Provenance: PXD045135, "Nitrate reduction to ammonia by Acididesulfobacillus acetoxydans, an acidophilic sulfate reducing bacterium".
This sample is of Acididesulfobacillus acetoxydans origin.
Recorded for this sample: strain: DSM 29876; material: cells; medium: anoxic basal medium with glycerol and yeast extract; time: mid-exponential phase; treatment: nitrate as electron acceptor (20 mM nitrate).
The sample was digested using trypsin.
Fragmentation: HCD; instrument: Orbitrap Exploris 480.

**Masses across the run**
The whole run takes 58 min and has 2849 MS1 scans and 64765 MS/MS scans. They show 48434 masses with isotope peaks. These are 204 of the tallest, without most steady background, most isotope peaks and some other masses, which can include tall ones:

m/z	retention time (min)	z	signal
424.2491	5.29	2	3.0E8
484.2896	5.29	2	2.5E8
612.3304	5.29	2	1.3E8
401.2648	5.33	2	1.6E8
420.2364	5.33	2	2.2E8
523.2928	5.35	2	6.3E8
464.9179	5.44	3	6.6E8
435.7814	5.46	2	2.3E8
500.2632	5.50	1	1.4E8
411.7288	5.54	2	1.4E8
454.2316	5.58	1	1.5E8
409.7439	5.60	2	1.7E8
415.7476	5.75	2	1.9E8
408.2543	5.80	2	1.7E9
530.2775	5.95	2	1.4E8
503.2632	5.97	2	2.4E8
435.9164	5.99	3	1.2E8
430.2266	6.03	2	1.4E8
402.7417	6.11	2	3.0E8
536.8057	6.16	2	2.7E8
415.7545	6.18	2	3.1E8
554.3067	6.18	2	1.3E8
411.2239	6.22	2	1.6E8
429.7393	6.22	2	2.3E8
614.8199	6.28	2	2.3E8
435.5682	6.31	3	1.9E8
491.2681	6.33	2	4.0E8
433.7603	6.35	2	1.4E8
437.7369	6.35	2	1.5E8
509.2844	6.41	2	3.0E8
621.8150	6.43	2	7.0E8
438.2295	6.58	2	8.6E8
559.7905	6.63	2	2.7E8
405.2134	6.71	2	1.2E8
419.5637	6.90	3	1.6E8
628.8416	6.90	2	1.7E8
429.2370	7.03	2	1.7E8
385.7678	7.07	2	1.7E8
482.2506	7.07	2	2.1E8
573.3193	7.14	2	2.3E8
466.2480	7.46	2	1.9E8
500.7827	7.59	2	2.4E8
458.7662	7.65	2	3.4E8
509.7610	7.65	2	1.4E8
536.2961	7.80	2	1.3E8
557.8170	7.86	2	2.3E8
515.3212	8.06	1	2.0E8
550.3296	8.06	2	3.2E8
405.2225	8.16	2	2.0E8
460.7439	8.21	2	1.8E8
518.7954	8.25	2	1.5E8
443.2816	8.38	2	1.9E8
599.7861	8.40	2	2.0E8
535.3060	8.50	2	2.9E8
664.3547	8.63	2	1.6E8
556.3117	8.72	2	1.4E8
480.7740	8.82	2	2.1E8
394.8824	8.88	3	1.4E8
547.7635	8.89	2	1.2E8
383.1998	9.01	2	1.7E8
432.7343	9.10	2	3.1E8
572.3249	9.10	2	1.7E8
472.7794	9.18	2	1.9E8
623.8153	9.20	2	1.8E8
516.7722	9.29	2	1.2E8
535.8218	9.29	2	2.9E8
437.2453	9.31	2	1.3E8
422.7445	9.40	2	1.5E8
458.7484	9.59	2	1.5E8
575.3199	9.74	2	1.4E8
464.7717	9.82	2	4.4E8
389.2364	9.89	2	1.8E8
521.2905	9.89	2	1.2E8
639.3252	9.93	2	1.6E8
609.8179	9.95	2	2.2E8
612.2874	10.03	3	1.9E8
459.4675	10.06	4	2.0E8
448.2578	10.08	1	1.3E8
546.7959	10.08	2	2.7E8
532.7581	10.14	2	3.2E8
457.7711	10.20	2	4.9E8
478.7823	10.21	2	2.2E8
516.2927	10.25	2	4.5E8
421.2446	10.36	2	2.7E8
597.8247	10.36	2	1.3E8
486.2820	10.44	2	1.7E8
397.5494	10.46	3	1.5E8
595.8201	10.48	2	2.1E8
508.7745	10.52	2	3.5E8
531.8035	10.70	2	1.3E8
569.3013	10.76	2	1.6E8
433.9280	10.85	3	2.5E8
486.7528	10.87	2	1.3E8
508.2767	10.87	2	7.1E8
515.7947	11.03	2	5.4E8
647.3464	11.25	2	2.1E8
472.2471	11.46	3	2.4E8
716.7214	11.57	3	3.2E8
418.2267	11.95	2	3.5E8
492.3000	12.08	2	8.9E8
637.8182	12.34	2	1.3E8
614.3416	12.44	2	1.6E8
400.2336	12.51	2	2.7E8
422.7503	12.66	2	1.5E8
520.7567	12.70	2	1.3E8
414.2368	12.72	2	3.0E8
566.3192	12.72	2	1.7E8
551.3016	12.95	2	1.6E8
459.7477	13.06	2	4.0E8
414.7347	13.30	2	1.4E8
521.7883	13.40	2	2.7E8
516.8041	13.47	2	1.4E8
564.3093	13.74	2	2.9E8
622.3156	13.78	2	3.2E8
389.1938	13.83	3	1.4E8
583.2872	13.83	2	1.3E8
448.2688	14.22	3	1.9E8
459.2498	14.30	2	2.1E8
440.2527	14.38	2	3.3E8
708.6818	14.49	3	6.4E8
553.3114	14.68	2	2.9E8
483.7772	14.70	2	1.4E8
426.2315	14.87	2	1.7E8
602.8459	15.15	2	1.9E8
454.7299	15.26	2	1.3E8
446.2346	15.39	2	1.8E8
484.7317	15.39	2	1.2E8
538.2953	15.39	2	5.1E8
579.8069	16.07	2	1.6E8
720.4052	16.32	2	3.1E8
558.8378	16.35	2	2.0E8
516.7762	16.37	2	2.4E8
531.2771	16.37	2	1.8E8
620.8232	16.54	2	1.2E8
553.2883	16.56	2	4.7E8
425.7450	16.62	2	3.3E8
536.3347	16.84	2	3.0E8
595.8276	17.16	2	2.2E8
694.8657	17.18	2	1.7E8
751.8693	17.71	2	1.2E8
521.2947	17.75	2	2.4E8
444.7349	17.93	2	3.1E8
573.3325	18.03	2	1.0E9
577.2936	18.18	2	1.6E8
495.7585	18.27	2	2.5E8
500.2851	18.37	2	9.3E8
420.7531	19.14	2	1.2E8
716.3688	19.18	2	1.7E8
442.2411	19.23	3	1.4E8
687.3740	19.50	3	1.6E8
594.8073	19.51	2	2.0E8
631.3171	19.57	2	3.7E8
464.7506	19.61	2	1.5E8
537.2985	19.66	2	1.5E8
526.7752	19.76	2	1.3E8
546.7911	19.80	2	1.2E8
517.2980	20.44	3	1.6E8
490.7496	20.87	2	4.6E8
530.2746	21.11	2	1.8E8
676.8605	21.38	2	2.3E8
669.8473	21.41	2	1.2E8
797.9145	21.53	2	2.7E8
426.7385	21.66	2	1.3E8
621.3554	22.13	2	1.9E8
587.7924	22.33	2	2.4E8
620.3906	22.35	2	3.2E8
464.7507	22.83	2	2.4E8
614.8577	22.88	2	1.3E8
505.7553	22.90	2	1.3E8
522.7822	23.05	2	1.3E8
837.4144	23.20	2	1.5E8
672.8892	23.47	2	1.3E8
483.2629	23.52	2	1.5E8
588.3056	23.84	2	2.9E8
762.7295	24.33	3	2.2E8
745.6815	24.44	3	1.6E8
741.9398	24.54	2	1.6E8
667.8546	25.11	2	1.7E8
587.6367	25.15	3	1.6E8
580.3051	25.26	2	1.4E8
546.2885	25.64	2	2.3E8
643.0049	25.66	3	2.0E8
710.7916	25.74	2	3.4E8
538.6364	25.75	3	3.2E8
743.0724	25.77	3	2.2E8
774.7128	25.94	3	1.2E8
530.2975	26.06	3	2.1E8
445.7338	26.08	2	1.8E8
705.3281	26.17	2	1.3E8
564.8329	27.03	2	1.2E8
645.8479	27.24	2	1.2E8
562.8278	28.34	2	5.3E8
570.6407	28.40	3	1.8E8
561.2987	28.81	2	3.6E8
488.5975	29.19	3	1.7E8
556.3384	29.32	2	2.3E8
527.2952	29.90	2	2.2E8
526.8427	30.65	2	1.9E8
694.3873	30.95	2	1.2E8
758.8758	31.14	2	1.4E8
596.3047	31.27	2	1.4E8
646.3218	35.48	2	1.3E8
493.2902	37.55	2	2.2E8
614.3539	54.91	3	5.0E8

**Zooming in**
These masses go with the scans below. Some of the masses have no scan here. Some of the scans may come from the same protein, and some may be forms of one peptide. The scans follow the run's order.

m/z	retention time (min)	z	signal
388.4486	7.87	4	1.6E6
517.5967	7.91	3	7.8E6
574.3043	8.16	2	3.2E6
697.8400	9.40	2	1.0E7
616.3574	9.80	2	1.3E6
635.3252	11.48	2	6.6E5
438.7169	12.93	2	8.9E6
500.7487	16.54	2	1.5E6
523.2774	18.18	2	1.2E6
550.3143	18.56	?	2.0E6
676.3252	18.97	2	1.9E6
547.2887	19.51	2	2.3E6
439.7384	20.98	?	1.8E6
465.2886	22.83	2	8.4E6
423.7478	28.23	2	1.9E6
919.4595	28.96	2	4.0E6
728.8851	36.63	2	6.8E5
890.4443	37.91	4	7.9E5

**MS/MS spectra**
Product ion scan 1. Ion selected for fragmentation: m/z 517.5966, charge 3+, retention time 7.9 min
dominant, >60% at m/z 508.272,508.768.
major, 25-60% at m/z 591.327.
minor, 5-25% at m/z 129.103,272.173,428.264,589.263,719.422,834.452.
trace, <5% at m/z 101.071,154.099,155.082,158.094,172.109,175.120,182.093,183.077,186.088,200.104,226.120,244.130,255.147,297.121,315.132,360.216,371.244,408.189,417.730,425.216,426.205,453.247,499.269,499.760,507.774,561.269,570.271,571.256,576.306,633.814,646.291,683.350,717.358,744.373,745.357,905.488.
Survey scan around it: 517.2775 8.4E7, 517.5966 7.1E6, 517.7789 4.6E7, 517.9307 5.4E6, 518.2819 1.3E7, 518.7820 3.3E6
Candidate peptides:
- NAVDHGIESPAERR: probable
From: Chemotaxis protein CheA (DEACI_0275, A0A8S0VYF8)
Explained peaks: y10++ at 576.306, y1 at 175.120, y11++ at 633.814, y9++ at 507.774, a2 at 158.094, y12++ at 683.350, b2 at 186.088
Probable co-eluting peptide: QADKYGVPR (2+, m/z 517.28): b2 at 200.104, y2 at 272.173, b3 at 315.132, y3 at 371.244, y4 at 428.264, y5 at 591.327, y6 at 719.422, y7 at 834.452, y8 at 905.488

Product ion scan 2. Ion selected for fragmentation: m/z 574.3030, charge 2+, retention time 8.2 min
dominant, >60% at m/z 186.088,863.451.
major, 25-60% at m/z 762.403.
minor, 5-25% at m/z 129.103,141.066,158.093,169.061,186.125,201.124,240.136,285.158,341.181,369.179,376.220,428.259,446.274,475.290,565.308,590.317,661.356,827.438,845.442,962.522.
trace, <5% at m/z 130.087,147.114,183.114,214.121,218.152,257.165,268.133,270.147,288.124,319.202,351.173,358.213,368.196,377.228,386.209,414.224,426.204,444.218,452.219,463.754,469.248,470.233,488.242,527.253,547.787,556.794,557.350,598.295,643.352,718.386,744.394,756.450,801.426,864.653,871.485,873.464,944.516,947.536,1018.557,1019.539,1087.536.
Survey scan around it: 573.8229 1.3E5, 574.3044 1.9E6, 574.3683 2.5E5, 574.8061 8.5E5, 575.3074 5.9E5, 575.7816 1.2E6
Candidate peptides:
- ANVTTADVGTAK: secure
From: PTS system, Lactose/Cellobiose specific IIB subunit (DEACI_3091, A0A8S0XD12)
Explained peaks: b2 at 186.088, y9 at 863.451, y8 at 762.403, y7 at 661.356, y10 at 962.522, y1-H2O at 129.103, y5 at 475.290, b2-NH3 at 169.061, y4 at 376.220, b3 at 285.158, y6 at 590.317, b4-NH3 at 369.179, y2-NH3 at 201.124, y9-H2O at 845.442, int NV-CO at 186.125, a2 at 158.093, p-H2O++ at 565.308, y3 at 319.202, y8-H2O at 744.394, y4-H2O at 358.213, y1 at 147.114, b4 at 386.209, a3 at 257.165, y2 at 218.152, y10-H2O at 944.516, int NV at 214.121, b3-NH3 at 268.133, b4-H2O at 368.196, b5-NH3 at 470.233, y7-H2O at 643.352, y1-NH3 at 130.087, b5-H2O at 469.248

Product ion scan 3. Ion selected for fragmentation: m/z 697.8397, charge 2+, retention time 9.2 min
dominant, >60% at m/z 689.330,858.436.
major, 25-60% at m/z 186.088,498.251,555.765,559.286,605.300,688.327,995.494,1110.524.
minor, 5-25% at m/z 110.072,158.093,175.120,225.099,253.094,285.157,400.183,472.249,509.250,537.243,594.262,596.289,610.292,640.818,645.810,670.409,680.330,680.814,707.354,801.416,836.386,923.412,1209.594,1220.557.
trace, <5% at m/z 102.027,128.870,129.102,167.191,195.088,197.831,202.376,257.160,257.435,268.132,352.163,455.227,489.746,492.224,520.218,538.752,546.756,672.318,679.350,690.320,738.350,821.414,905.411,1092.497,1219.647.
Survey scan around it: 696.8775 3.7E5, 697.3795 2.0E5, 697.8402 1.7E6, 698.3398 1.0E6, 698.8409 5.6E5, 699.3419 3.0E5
Relative to scan 1, this peptide measures about 156.10 Da lighter. Shared peaks include that scan's b2 and y1. Shifted by that mass, divided by the ion's charge: scan 1's y10++ to 498.251 (y9++ here), y11++ to 555.765 (y10++ here), y12++ to 605.300 (y11++ here).
Candidate peptides:
- NAVDHGIESPAER: secure
From: Chemotaxis protein CheA (DEACI_0275, A0A8S0VYF8)
Explained peaks: y8 at 858.436, p-NH3++ at 689.330, y9++ at 498.251, y10 at 1110.524, b2 at 186.088, y10++ at 555.765, y6 at 688.327, y9 at 995.494, y11++ at 605.300, y5 at 559.286, a2 at 158.093, y1 at 175.120, y7 at 801.416, b5 at 537.243, a5 at 509.250, b6 at 594.262, y12++ at 640.818, imm H at 110.072, b3 at 285.157, y4 at 472.249, b8 at 836.386, b7 at 707.354, y11 at 1209.594, b4 at 400.183, int DH at 253.094, y11-H2O++ at 596.289, int DH-CO at 225.099, b12 at 1220.557, a7 at 679.350, b9-H2O at 905.411, int VDH at 352.163, y10-H2O++ at 546.756, b7-NH3 at 690.320, b5-NH3 at 520.218, b3-NH3 at 268.132, y4-NH3 at 455.227, a3 at 257.160, int HG at 195.088

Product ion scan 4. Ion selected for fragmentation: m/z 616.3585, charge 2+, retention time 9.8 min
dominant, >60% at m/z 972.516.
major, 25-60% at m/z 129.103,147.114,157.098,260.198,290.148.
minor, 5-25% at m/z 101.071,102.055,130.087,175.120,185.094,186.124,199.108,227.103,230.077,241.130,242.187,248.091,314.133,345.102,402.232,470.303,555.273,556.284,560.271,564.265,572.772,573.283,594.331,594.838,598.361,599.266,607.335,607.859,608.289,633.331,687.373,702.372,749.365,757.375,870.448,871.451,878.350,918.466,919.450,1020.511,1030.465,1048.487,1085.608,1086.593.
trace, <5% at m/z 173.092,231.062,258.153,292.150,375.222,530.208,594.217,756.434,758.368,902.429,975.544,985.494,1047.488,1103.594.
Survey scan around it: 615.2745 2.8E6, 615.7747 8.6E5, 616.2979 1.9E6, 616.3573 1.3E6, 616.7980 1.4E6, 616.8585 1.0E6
Candidate peptides:
- TRLVQTGTDLK: secure
From: Chemotaxis protein CheA (DEACI_0275, A0A8S0VYF8)
Explained peaks: b9 at 972.516, y2 at 260.198, y1-H2O at 129.103, y1 at 147.114, y1-NH3 at 130.087, b10 at 1085.608, b5 at 598.361, b4 at 470.303, y2-H2O at 242.187, b2-NH3 at 241.130, imm Q at 101.071, b7 at 756.434, y3 at 375.222, b2 at 258.153
Probable co-eluting peptide: SPESEKVLNND (2+, m/z 616.30): b2 at 185.094, b3 at 314.133, b5 at 530.208, y6 at 702.372, b7 at 757.375, y9 at 1047.488

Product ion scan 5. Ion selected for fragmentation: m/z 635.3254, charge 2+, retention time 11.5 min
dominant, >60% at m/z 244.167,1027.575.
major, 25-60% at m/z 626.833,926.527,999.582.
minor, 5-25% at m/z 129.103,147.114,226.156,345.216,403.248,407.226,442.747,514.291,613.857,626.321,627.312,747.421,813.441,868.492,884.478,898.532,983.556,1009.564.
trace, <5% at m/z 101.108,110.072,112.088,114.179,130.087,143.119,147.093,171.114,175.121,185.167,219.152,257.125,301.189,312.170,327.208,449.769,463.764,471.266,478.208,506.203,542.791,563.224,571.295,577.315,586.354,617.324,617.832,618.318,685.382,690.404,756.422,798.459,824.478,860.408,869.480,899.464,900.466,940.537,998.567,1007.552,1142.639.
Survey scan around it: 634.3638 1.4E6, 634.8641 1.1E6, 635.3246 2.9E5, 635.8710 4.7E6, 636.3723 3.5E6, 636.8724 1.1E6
Candidate peptides:
- QGAEHGLTVMAR: probable
From: Bifunctional ligase/repressor BirA (birA, A0A8S0VVP7)
Explained peaks: p-H2O++ at 626.321, y7 at 747.421, y8 at 884.478, y8++ at 442.747, y5 at 577.315, b5-NH3 at 506.203, imm H at 110.072, y11++ at 571.295, y1 at 175.121, y6 at 690.404, y10++ at 542.791, b3 at 257.125, b6-NH3 at 563.224, imm R-NH3 at 112.088
Probable co-eluting peptide: VFRPGQAGITPK (2+, m/z 635.87): y1 at 147.114, y2 at 244.167, y3 at 345.216, b3 at 403.248, b6 at 685.382, b7 at 756.422, b8 at 813.441, y9 at 868.492, b9 at 926.527, b10 at 1027.575

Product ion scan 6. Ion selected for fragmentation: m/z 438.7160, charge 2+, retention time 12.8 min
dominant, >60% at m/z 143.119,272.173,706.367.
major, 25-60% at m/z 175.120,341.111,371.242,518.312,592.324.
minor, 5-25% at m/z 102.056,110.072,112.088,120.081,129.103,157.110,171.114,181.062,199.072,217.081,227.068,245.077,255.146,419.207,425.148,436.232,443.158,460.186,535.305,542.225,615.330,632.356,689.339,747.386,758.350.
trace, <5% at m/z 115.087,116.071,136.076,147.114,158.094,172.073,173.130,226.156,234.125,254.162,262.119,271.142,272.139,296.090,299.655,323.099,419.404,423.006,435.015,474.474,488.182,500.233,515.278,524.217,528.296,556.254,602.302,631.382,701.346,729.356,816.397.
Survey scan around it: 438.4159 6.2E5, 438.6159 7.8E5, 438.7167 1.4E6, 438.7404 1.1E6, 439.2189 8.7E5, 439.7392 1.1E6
Candidate peptides:
- EDNFVPR: secure
From: Chemotaxis protein CheA (DEACI_0275, A0A8S0VYF8)
Explained peaks: y2 at 272.173, y1 at 175.120, y3 at 371.242, b3-H2O at 341.111, y4 at 518.312, y5 at 632.356, imm F at 120.081, y1-H2O at 157.110, b2-H2O at 227.068, a1 at 102.056, imm R-NH3 at 112.088, y2-NH3 at 255.146, a2 at 217.081, b2 at 245.077, y6 at 747.386, y5-NH3 at 615.330, b4-H2O at 488.182, y1-NH3 at 158.094, int NF-CO at 234.125, int NF at 262.119, y2-H2O at 254.162
Probable co-eluting peptide: AVNGVNFR (2+, m/z 438.74): b2 at 171.114, y3 at 436.232, y4 at 535.305, y5 at 592.324, y6 at 706.367

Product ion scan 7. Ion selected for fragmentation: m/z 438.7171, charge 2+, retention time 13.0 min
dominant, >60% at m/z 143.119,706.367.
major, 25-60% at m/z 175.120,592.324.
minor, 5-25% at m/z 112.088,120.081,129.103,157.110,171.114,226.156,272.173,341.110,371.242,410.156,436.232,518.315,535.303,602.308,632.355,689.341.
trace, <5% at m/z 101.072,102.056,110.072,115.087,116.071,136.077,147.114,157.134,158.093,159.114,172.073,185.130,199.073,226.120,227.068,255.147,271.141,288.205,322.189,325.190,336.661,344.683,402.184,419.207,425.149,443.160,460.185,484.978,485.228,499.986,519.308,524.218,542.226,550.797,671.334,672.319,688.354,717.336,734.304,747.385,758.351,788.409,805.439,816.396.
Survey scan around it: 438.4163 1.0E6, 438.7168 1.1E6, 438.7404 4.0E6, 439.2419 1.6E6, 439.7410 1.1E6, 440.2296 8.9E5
Same precursor as scan 6 and at about the same time. Recurring here: that scan's y1, y2, y3, y4, y5 and y6.
Candidate peptides:
- EDNFVPR: secure
From: Chemotaxis protein CheA (DEACI_0275, A0A8S0VYF8)
Explained peaks: y1 at 175.120, y2 at 272.173, y3 at 371.242, y4 at 518.315, y1-H2O at 157.110, imm F at 120.081, b3-H2O at 341.110, y5 at 632.355, imm R-NH3 at 112.088, b2-H2O at 227.068, a1 at 102.056, y1-NH3 at 158.093, y2-NH3 at 255.147, y6 at 747.385
Probable co-eluting peptide: AVNGVNFR (2+, m/z 438.74): b2 at 171.114, y2 at 322.189, y3 at 436.232, y4 at 535.303, y5 at 592.324, y6 at 706.367, y7 at 805.439

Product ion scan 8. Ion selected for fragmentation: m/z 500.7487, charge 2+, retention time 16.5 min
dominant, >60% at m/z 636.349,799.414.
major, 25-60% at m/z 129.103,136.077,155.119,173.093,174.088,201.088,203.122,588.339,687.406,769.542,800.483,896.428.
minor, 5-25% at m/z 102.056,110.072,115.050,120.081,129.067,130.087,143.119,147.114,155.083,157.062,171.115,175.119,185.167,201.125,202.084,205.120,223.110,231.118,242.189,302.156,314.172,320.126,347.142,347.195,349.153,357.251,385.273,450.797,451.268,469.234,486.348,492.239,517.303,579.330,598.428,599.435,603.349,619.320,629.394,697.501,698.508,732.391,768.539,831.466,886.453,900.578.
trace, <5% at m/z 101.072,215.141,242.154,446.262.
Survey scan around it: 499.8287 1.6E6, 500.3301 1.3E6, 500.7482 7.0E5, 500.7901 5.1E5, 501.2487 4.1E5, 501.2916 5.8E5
Candidate peptides:
- NSYGQYLR: secure
From: Glucose-1-phosphate thymidylyltransferase (DEACI_0011, A0A8S0Y4L8)
Explained peaks: y5 at 636.349, y6 at 799.414, imm Y at 136.077, a2 at 174.088, y1 at 175.119, b2 at 202.084, y3 at 451.268, y4 at 579.330, y7 at 886.453, y5-NH3 at 619.320, int YGQ at 349.153, p-NH3++ at 492.239, b3-H2O at 347.142, imm Q at 101.072
Probable co-eluting peptide: AELVAAVAEK (2+, m/z 500.79): y1 at 147.114, b2 at 201.088, b3 at 314.172, y3 at 347.195, y4 at 446.262, y5 at 517.303, y6 at 588.339, y7 at 687.406

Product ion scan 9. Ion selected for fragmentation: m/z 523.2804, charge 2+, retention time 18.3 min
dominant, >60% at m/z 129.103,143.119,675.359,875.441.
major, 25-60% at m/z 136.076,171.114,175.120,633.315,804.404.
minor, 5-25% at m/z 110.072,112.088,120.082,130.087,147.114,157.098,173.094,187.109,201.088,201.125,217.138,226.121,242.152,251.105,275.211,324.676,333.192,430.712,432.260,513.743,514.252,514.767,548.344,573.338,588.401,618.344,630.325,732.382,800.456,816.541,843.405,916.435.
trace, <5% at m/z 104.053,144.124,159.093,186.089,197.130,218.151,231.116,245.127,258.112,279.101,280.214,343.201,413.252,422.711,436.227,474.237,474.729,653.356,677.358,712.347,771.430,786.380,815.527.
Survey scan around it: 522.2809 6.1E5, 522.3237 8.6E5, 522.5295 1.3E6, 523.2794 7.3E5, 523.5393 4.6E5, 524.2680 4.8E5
Candidate peptides:
- AVAEGWVSAR: secure
From: Chemotaxis protein CheA (DEACI_0275, A0A8S0VYF8)
Explained peaks: y8 at 875.441, a2 at 143.119, y6 at 675.359, b2 at 171.114, y7 at 804.404, y1 at 175.120, y4 at 432.260, b3 at 242.152, p-NH3++ at 514.767, y3 at 333.192, y5 at 618.344, int AE at 201.088, int VS at 187.109, int AE-CO at 173.094, imm R-NH3 at 112.088, imm W at 159.093, int AEG at 258.112

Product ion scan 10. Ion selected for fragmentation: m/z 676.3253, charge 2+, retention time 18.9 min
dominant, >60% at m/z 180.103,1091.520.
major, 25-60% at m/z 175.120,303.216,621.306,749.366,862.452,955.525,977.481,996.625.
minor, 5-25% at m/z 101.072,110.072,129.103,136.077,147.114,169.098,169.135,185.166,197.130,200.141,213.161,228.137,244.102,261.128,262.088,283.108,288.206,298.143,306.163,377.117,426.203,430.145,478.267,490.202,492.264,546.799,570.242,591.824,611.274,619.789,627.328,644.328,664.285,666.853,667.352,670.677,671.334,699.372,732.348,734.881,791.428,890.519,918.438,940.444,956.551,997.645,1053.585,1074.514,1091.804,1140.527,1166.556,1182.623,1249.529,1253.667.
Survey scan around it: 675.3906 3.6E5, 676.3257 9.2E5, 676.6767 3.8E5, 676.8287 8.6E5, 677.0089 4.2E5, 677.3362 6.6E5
Candidate peptides:
- LM(ox)NDLQESVMR: secure
From: Chemotaxis protein CheA (DEACI_0275, A0A8S0VYF8)
Explained peaks: y9 at 1091.520, y6 at 749.366, y7 at 862.452, y5 at 621.306, y1 at 175.120, y8 at 977.481, b2 at 261.128, p-CH4SO++ at 644.328, y4 at 492.264, imm Q at 101.072, b4 at 490.202, y10-NH3++ at 611.274, y9-NH3 at 1074.514, int M(ox)ND at 377.117, y10++ at 619.789, b2-CH4SO at 197.130, y2 at 306.163, b4-CH4SO at 426.203, y6-NH3 at 732.348

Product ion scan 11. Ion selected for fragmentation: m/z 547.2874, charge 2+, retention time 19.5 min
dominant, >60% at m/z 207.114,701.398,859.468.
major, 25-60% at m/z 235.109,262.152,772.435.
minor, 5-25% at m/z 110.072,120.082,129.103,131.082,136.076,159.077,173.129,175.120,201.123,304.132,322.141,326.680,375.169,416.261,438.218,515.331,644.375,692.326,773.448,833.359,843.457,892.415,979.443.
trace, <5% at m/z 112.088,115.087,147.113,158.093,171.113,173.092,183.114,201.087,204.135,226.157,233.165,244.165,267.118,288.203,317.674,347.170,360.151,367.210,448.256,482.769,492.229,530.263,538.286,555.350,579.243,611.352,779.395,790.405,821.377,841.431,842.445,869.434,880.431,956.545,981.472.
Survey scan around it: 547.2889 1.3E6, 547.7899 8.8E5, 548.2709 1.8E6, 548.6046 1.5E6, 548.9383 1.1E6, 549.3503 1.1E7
Candidate peptides:
- SFSAGEVQLR: secure
From: Bifunctional ligase/repressor BirA (birA, A0A8S0VVP7)
Explained peaks: a2 at 207.114, y8 at 859.468, y6 at 701.398, y7 at 772.435, b2 at 235.109, y4 at 515.331, imm F at 120.082, y1 at 175.120, b3-H2O at 304.132, y5 at 644.375, int SA-CO at 131.082, b3 at 322.141, y3 at 416.261, int SA at 159.077, b4-H2O at 375.169, y2 at 288.203, p-H2O++ at 538.286, y8-NH3 at 842.445, b6 at 579.243, y1-NH3 at 158.093, imm R-NH3 at 112.088
Probable co-eluting peptide: ISAELDMEGK (2+, m/z 546.77): y1 at 147.113, b2 at 201.123, y2 at 204.135, y6 at 692.326, y7 at 821.377, y8 at 892.415, y9 at 979.443

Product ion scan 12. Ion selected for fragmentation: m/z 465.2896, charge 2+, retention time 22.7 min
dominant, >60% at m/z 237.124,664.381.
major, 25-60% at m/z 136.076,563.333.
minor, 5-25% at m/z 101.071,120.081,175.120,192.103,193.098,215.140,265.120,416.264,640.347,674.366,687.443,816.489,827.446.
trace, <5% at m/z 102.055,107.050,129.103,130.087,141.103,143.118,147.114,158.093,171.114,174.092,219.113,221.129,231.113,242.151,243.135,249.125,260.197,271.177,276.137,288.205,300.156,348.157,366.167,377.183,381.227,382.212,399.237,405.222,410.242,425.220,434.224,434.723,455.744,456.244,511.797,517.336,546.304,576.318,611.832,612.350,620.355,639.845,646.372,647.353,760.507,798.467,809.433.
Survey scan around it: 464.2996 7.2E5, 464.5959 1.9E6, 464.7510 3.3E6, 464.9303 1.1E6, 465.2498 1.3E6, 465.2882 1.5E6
Candidate peptides:
- LEGIGTVLK: probable
From: Chemotaxis protein CheA (DEACI_0275, A0A8S0VYF8)
Explained peaks: y7 at 687.443, a2 at 215.140, y8 at 816.489, b2 at 243.135, y5 at 517.336, y1-H2O at 129.103, y1 at 147.114, imm E at 102.055, y2 at 260.197, y8-H2O at 798.467, b3 at 300.156, y1-NH3 at 130.087
Probable co-eluting peptide: TYTFQLR (2+, m/z 464.75): y1 at 175.120, b2 at 265.120, y2 at 288.205, b3 at 366.167, y3 at 416.264, y4 at 563.333, y5 at 664.381, y6 at 827.446

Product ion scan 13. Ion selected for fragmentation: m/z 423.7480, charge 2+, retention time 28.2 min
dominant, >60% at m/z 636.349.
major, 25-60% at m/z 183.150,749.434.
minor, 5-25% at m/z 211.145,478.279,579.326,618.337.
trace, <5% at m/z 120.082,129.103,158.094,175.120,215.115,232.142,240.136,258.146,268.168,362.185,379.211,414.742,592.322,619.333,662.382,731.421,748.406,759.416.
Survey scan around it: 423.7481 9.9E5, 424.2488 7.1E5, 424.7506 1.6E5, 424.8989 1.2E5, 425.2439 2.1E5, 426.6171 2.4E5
Candidate peptides:
- PIGTVFGR: secure
From: Chemotaxis protein CheA (DEACI_0275, A0A8S0VYF8)
Explained peaks: y6 at 636.349, a2 at 183.150, y7 at 749.434, b2 at 211.145, y5 at 579.326, y6-H2O at 618.337, y4 at 478.279, y3 at 379.211, y1 at 175.120, y3-NH3 at 362.185, int GTV-H2O at 240.136, b3 at 268.168, y7-H2O at 731.421, p-H2O++ at 414.742, int GTV at 258.146, y2 at 232.142, y1-NH3 at 158.094, y2-NH3 at 215.115, imm F at 120.082

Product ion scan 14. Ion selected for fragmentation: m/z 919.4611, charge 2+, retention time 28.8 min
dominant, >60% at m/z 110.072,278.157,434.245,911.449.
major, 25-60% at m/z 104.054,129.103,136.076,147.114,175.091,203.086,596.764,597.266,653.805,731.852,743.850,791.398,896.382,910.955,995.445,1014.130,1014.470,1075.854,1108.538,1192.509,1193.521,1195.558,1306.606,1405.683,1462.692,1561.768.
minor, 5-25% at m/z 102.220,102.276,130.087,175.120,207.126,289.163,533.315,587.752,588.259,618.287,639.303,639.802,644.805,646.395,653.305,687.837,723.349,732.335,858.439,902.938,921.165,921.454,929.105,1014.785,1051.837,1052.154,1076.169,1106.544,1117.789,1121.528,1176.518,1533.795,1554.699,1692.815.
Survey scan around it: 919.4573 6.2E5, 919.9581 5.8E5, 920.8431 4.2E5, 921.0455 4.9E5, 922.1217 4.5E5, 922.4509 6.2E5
Candidate peptides:
- QEIREEYEDLVGVMK: probable
From: Chemotaxis protein CheA (DEACI_0275, A0A8S0VYF8)
Explained peaks: y2 at 278.157, y4 at 434.245, y1-H2O at 129.103, b9++ M+1 at 597.266, b9++ at 596.764, p-NH3++ at 910.955, y1 at 147.114, b9 at 1192.509, imm M at 104.054, imm Y at 136.076, b10++ M+1 at 653.805, y14-NH3 at 1692.815, y5 at 533.315, y1-NH3 at 130.087, y6 at 646.395, b10++ at 653.305, b9-NH3++ at 588.259, b9-H2O++ at 587.752, b5-NH3 at 639.303

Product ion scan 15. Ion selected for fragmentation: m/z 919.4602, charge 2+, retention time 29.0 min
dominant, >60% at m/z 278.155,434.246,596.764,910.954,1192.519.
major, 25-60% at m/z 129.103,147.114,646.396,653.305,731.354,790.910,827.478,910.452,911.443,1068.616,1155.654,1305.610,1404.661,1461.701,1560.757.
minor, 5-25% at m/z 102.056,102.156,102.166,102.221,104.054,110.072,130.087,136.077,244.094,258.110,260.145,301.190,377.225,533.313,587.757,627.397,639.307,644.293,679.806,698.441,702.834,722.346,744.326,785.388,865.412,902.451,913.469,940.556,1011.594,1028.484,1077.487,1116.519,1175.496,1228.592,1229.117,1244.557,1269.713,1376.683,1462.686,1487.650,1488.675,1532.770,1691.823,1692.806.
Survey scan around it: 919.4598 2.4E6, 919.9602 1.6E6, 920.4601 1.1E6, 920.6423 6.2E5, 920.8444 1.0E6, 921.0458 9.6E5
The same precursor as scan 14 and at about the same time. The peaks in common include that scan's b9, b9++, b10++, y1, y2, y4, y5 and y6.
Candidate peptides:
- QEIREEYEDLVGVMK: secure
From: Chemotaxis protein CheA (DEACI_0275, A0A8S0VYF8)
Explained peaks: p-NH3++ at 910.954, b9++ at 596.764, y2 at 278.155, y4 at 434.246, b9 at 1192.519, p-H2O++ at 910.452, b10++ at 653.305, b12 at 1461.701, b13 at 1560.757, y1 at 147.114, b10 at 1305.610, b11 at 1404.661, y1-H2O at 129.103, y13++ at 790.910, y6 at 646.396, b12++ at 731.354, y5 at 533.313, a11 at 1376.683, b5-NH3 at 639.307, b11++ at 702.834, b9-H2O++ at 587.757, a13 at 1532.770, b14 at 1691.823, b12-H2O++ at 722.346, y1-NH3 at 130.087, b8 at 1077.487, y14-NH3 at 1692.806, imm M at 104.054, b2 at 258.110, imm Y at 136.077, y3 at 377.225, b9-NH3 at 1175.496, y2-H2O at 260.145, b6 at 785.388, b10-H2O++ at 644.293, imm E at 102.056

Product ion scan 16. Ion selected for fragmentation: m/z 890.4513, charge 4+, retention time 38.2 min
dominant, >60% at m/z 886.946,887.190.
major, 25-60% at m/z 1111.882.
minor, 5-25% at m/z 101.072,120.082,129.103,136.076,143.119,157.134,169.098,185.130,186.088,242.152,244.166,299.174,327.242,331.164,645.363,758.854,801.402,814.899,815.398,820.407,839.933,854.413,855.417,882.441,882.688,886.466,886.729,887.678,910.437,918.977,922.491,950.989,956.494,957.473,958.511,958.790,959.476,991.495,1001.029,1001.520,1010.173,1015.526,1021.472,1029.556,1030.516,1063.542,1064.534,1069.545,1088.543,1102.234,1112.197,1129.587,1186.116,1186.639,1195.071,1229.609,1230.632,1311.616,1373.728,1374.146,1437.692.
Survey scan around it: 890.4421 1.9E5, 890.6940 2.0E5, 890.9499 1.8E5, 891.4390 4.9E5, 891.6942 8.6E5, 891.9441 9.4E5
Candidate peptides: no reliable match

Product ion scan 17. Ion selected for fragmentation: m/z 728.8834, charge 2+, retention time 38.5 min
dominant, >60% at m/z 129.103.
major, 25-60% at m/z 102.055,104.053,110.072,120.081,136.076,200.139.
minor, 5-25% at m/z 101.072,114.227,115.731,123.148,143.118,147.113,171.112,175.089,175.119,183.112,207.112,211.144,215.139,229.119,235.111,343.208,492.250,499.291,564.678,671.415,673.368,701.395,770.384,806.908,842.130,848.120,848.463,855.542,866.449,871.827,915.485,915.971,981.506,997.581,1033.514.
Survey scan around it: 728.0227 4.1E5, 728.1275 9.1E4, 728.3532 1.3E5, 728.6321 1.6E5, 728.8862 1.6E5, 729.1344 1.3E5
Candidate peptides: unknown

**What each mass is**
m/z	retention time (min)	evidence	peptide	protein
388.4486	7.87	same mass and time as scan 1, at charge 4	NAVDHGIESPAERR	Chemotaxis protein CheA (A0A8S0VYF8)
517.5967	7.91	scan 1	NAVDHGIESPAERR	Chemotaxis protein CheA (A0A8S0VYF8)
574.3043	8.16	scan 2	ANVTTADVGTAK	PTS system, Lactose/Cellobiose specific IIB subunit (A0A8S0XD12)
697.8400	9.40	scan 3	NAVDHGIESPAER	Chemotaxis protein CheA (A0A8S0VYF8)
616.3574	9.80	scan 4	TRLVQTGTDLK	Chemotaxis protein CheA (A0A8S0VYF8)
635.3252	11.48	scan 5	QGAEHGLTVMAR	birA
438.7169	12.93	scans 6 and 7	EDNFVPR	Chemotaxis protein CheA (A0A8S0VYF8)
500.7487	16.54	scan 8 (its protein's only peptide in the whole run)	NSYGQYLR	Glucose-1-phosphate thymidylyltransferase (A0A8S0Y4L8) (rests on one peptide)
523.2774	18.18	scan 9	AVAEGWVSAR	Chemotaxis protein CheA (A0A8S0VYF8)
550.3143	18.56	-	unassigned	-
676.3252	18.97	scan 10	LM(ox)NDLQESVMR	Chemotaxis protein CheA (A0A8S0VYF8)
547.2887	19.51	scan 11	SFSAGEVQLR	birA
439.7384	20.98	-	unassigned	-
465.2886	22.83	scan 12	LEGIGTVLK	Chemotaxis protein CheA (A0A8S0VYF8)
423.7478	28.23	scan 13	PIGTVFGR	Chemotaxis protein CheA (A0A8S0VYF8)
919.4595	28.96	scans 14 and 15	QEIREEYEDLVGVMK	Chemotaxis protein CheA (A0A8S0VYF8)
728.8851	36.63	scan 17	unassigned	-
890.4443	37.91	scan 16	unassigned	-

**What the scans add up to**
- Scans 1, 3, 4, 6, 7, 9, 10, 12, 13, 14 and 15: 9 peptides of Chemotaxis protein CheA (DEACI_0275, A0A8S0VYF8). These scans cover residues 117-131, 192-198, 245-253, 368-378, 400-410, 415-422, 467-480 and 521-530 of its 735 residues.
- Scans 5 and 11: 2 peptides of Bifunctional ligase/repressor BirA (birA, A0A8S0VVP7). These scans cover residues 102-113 and 310-319 of its 329 residues.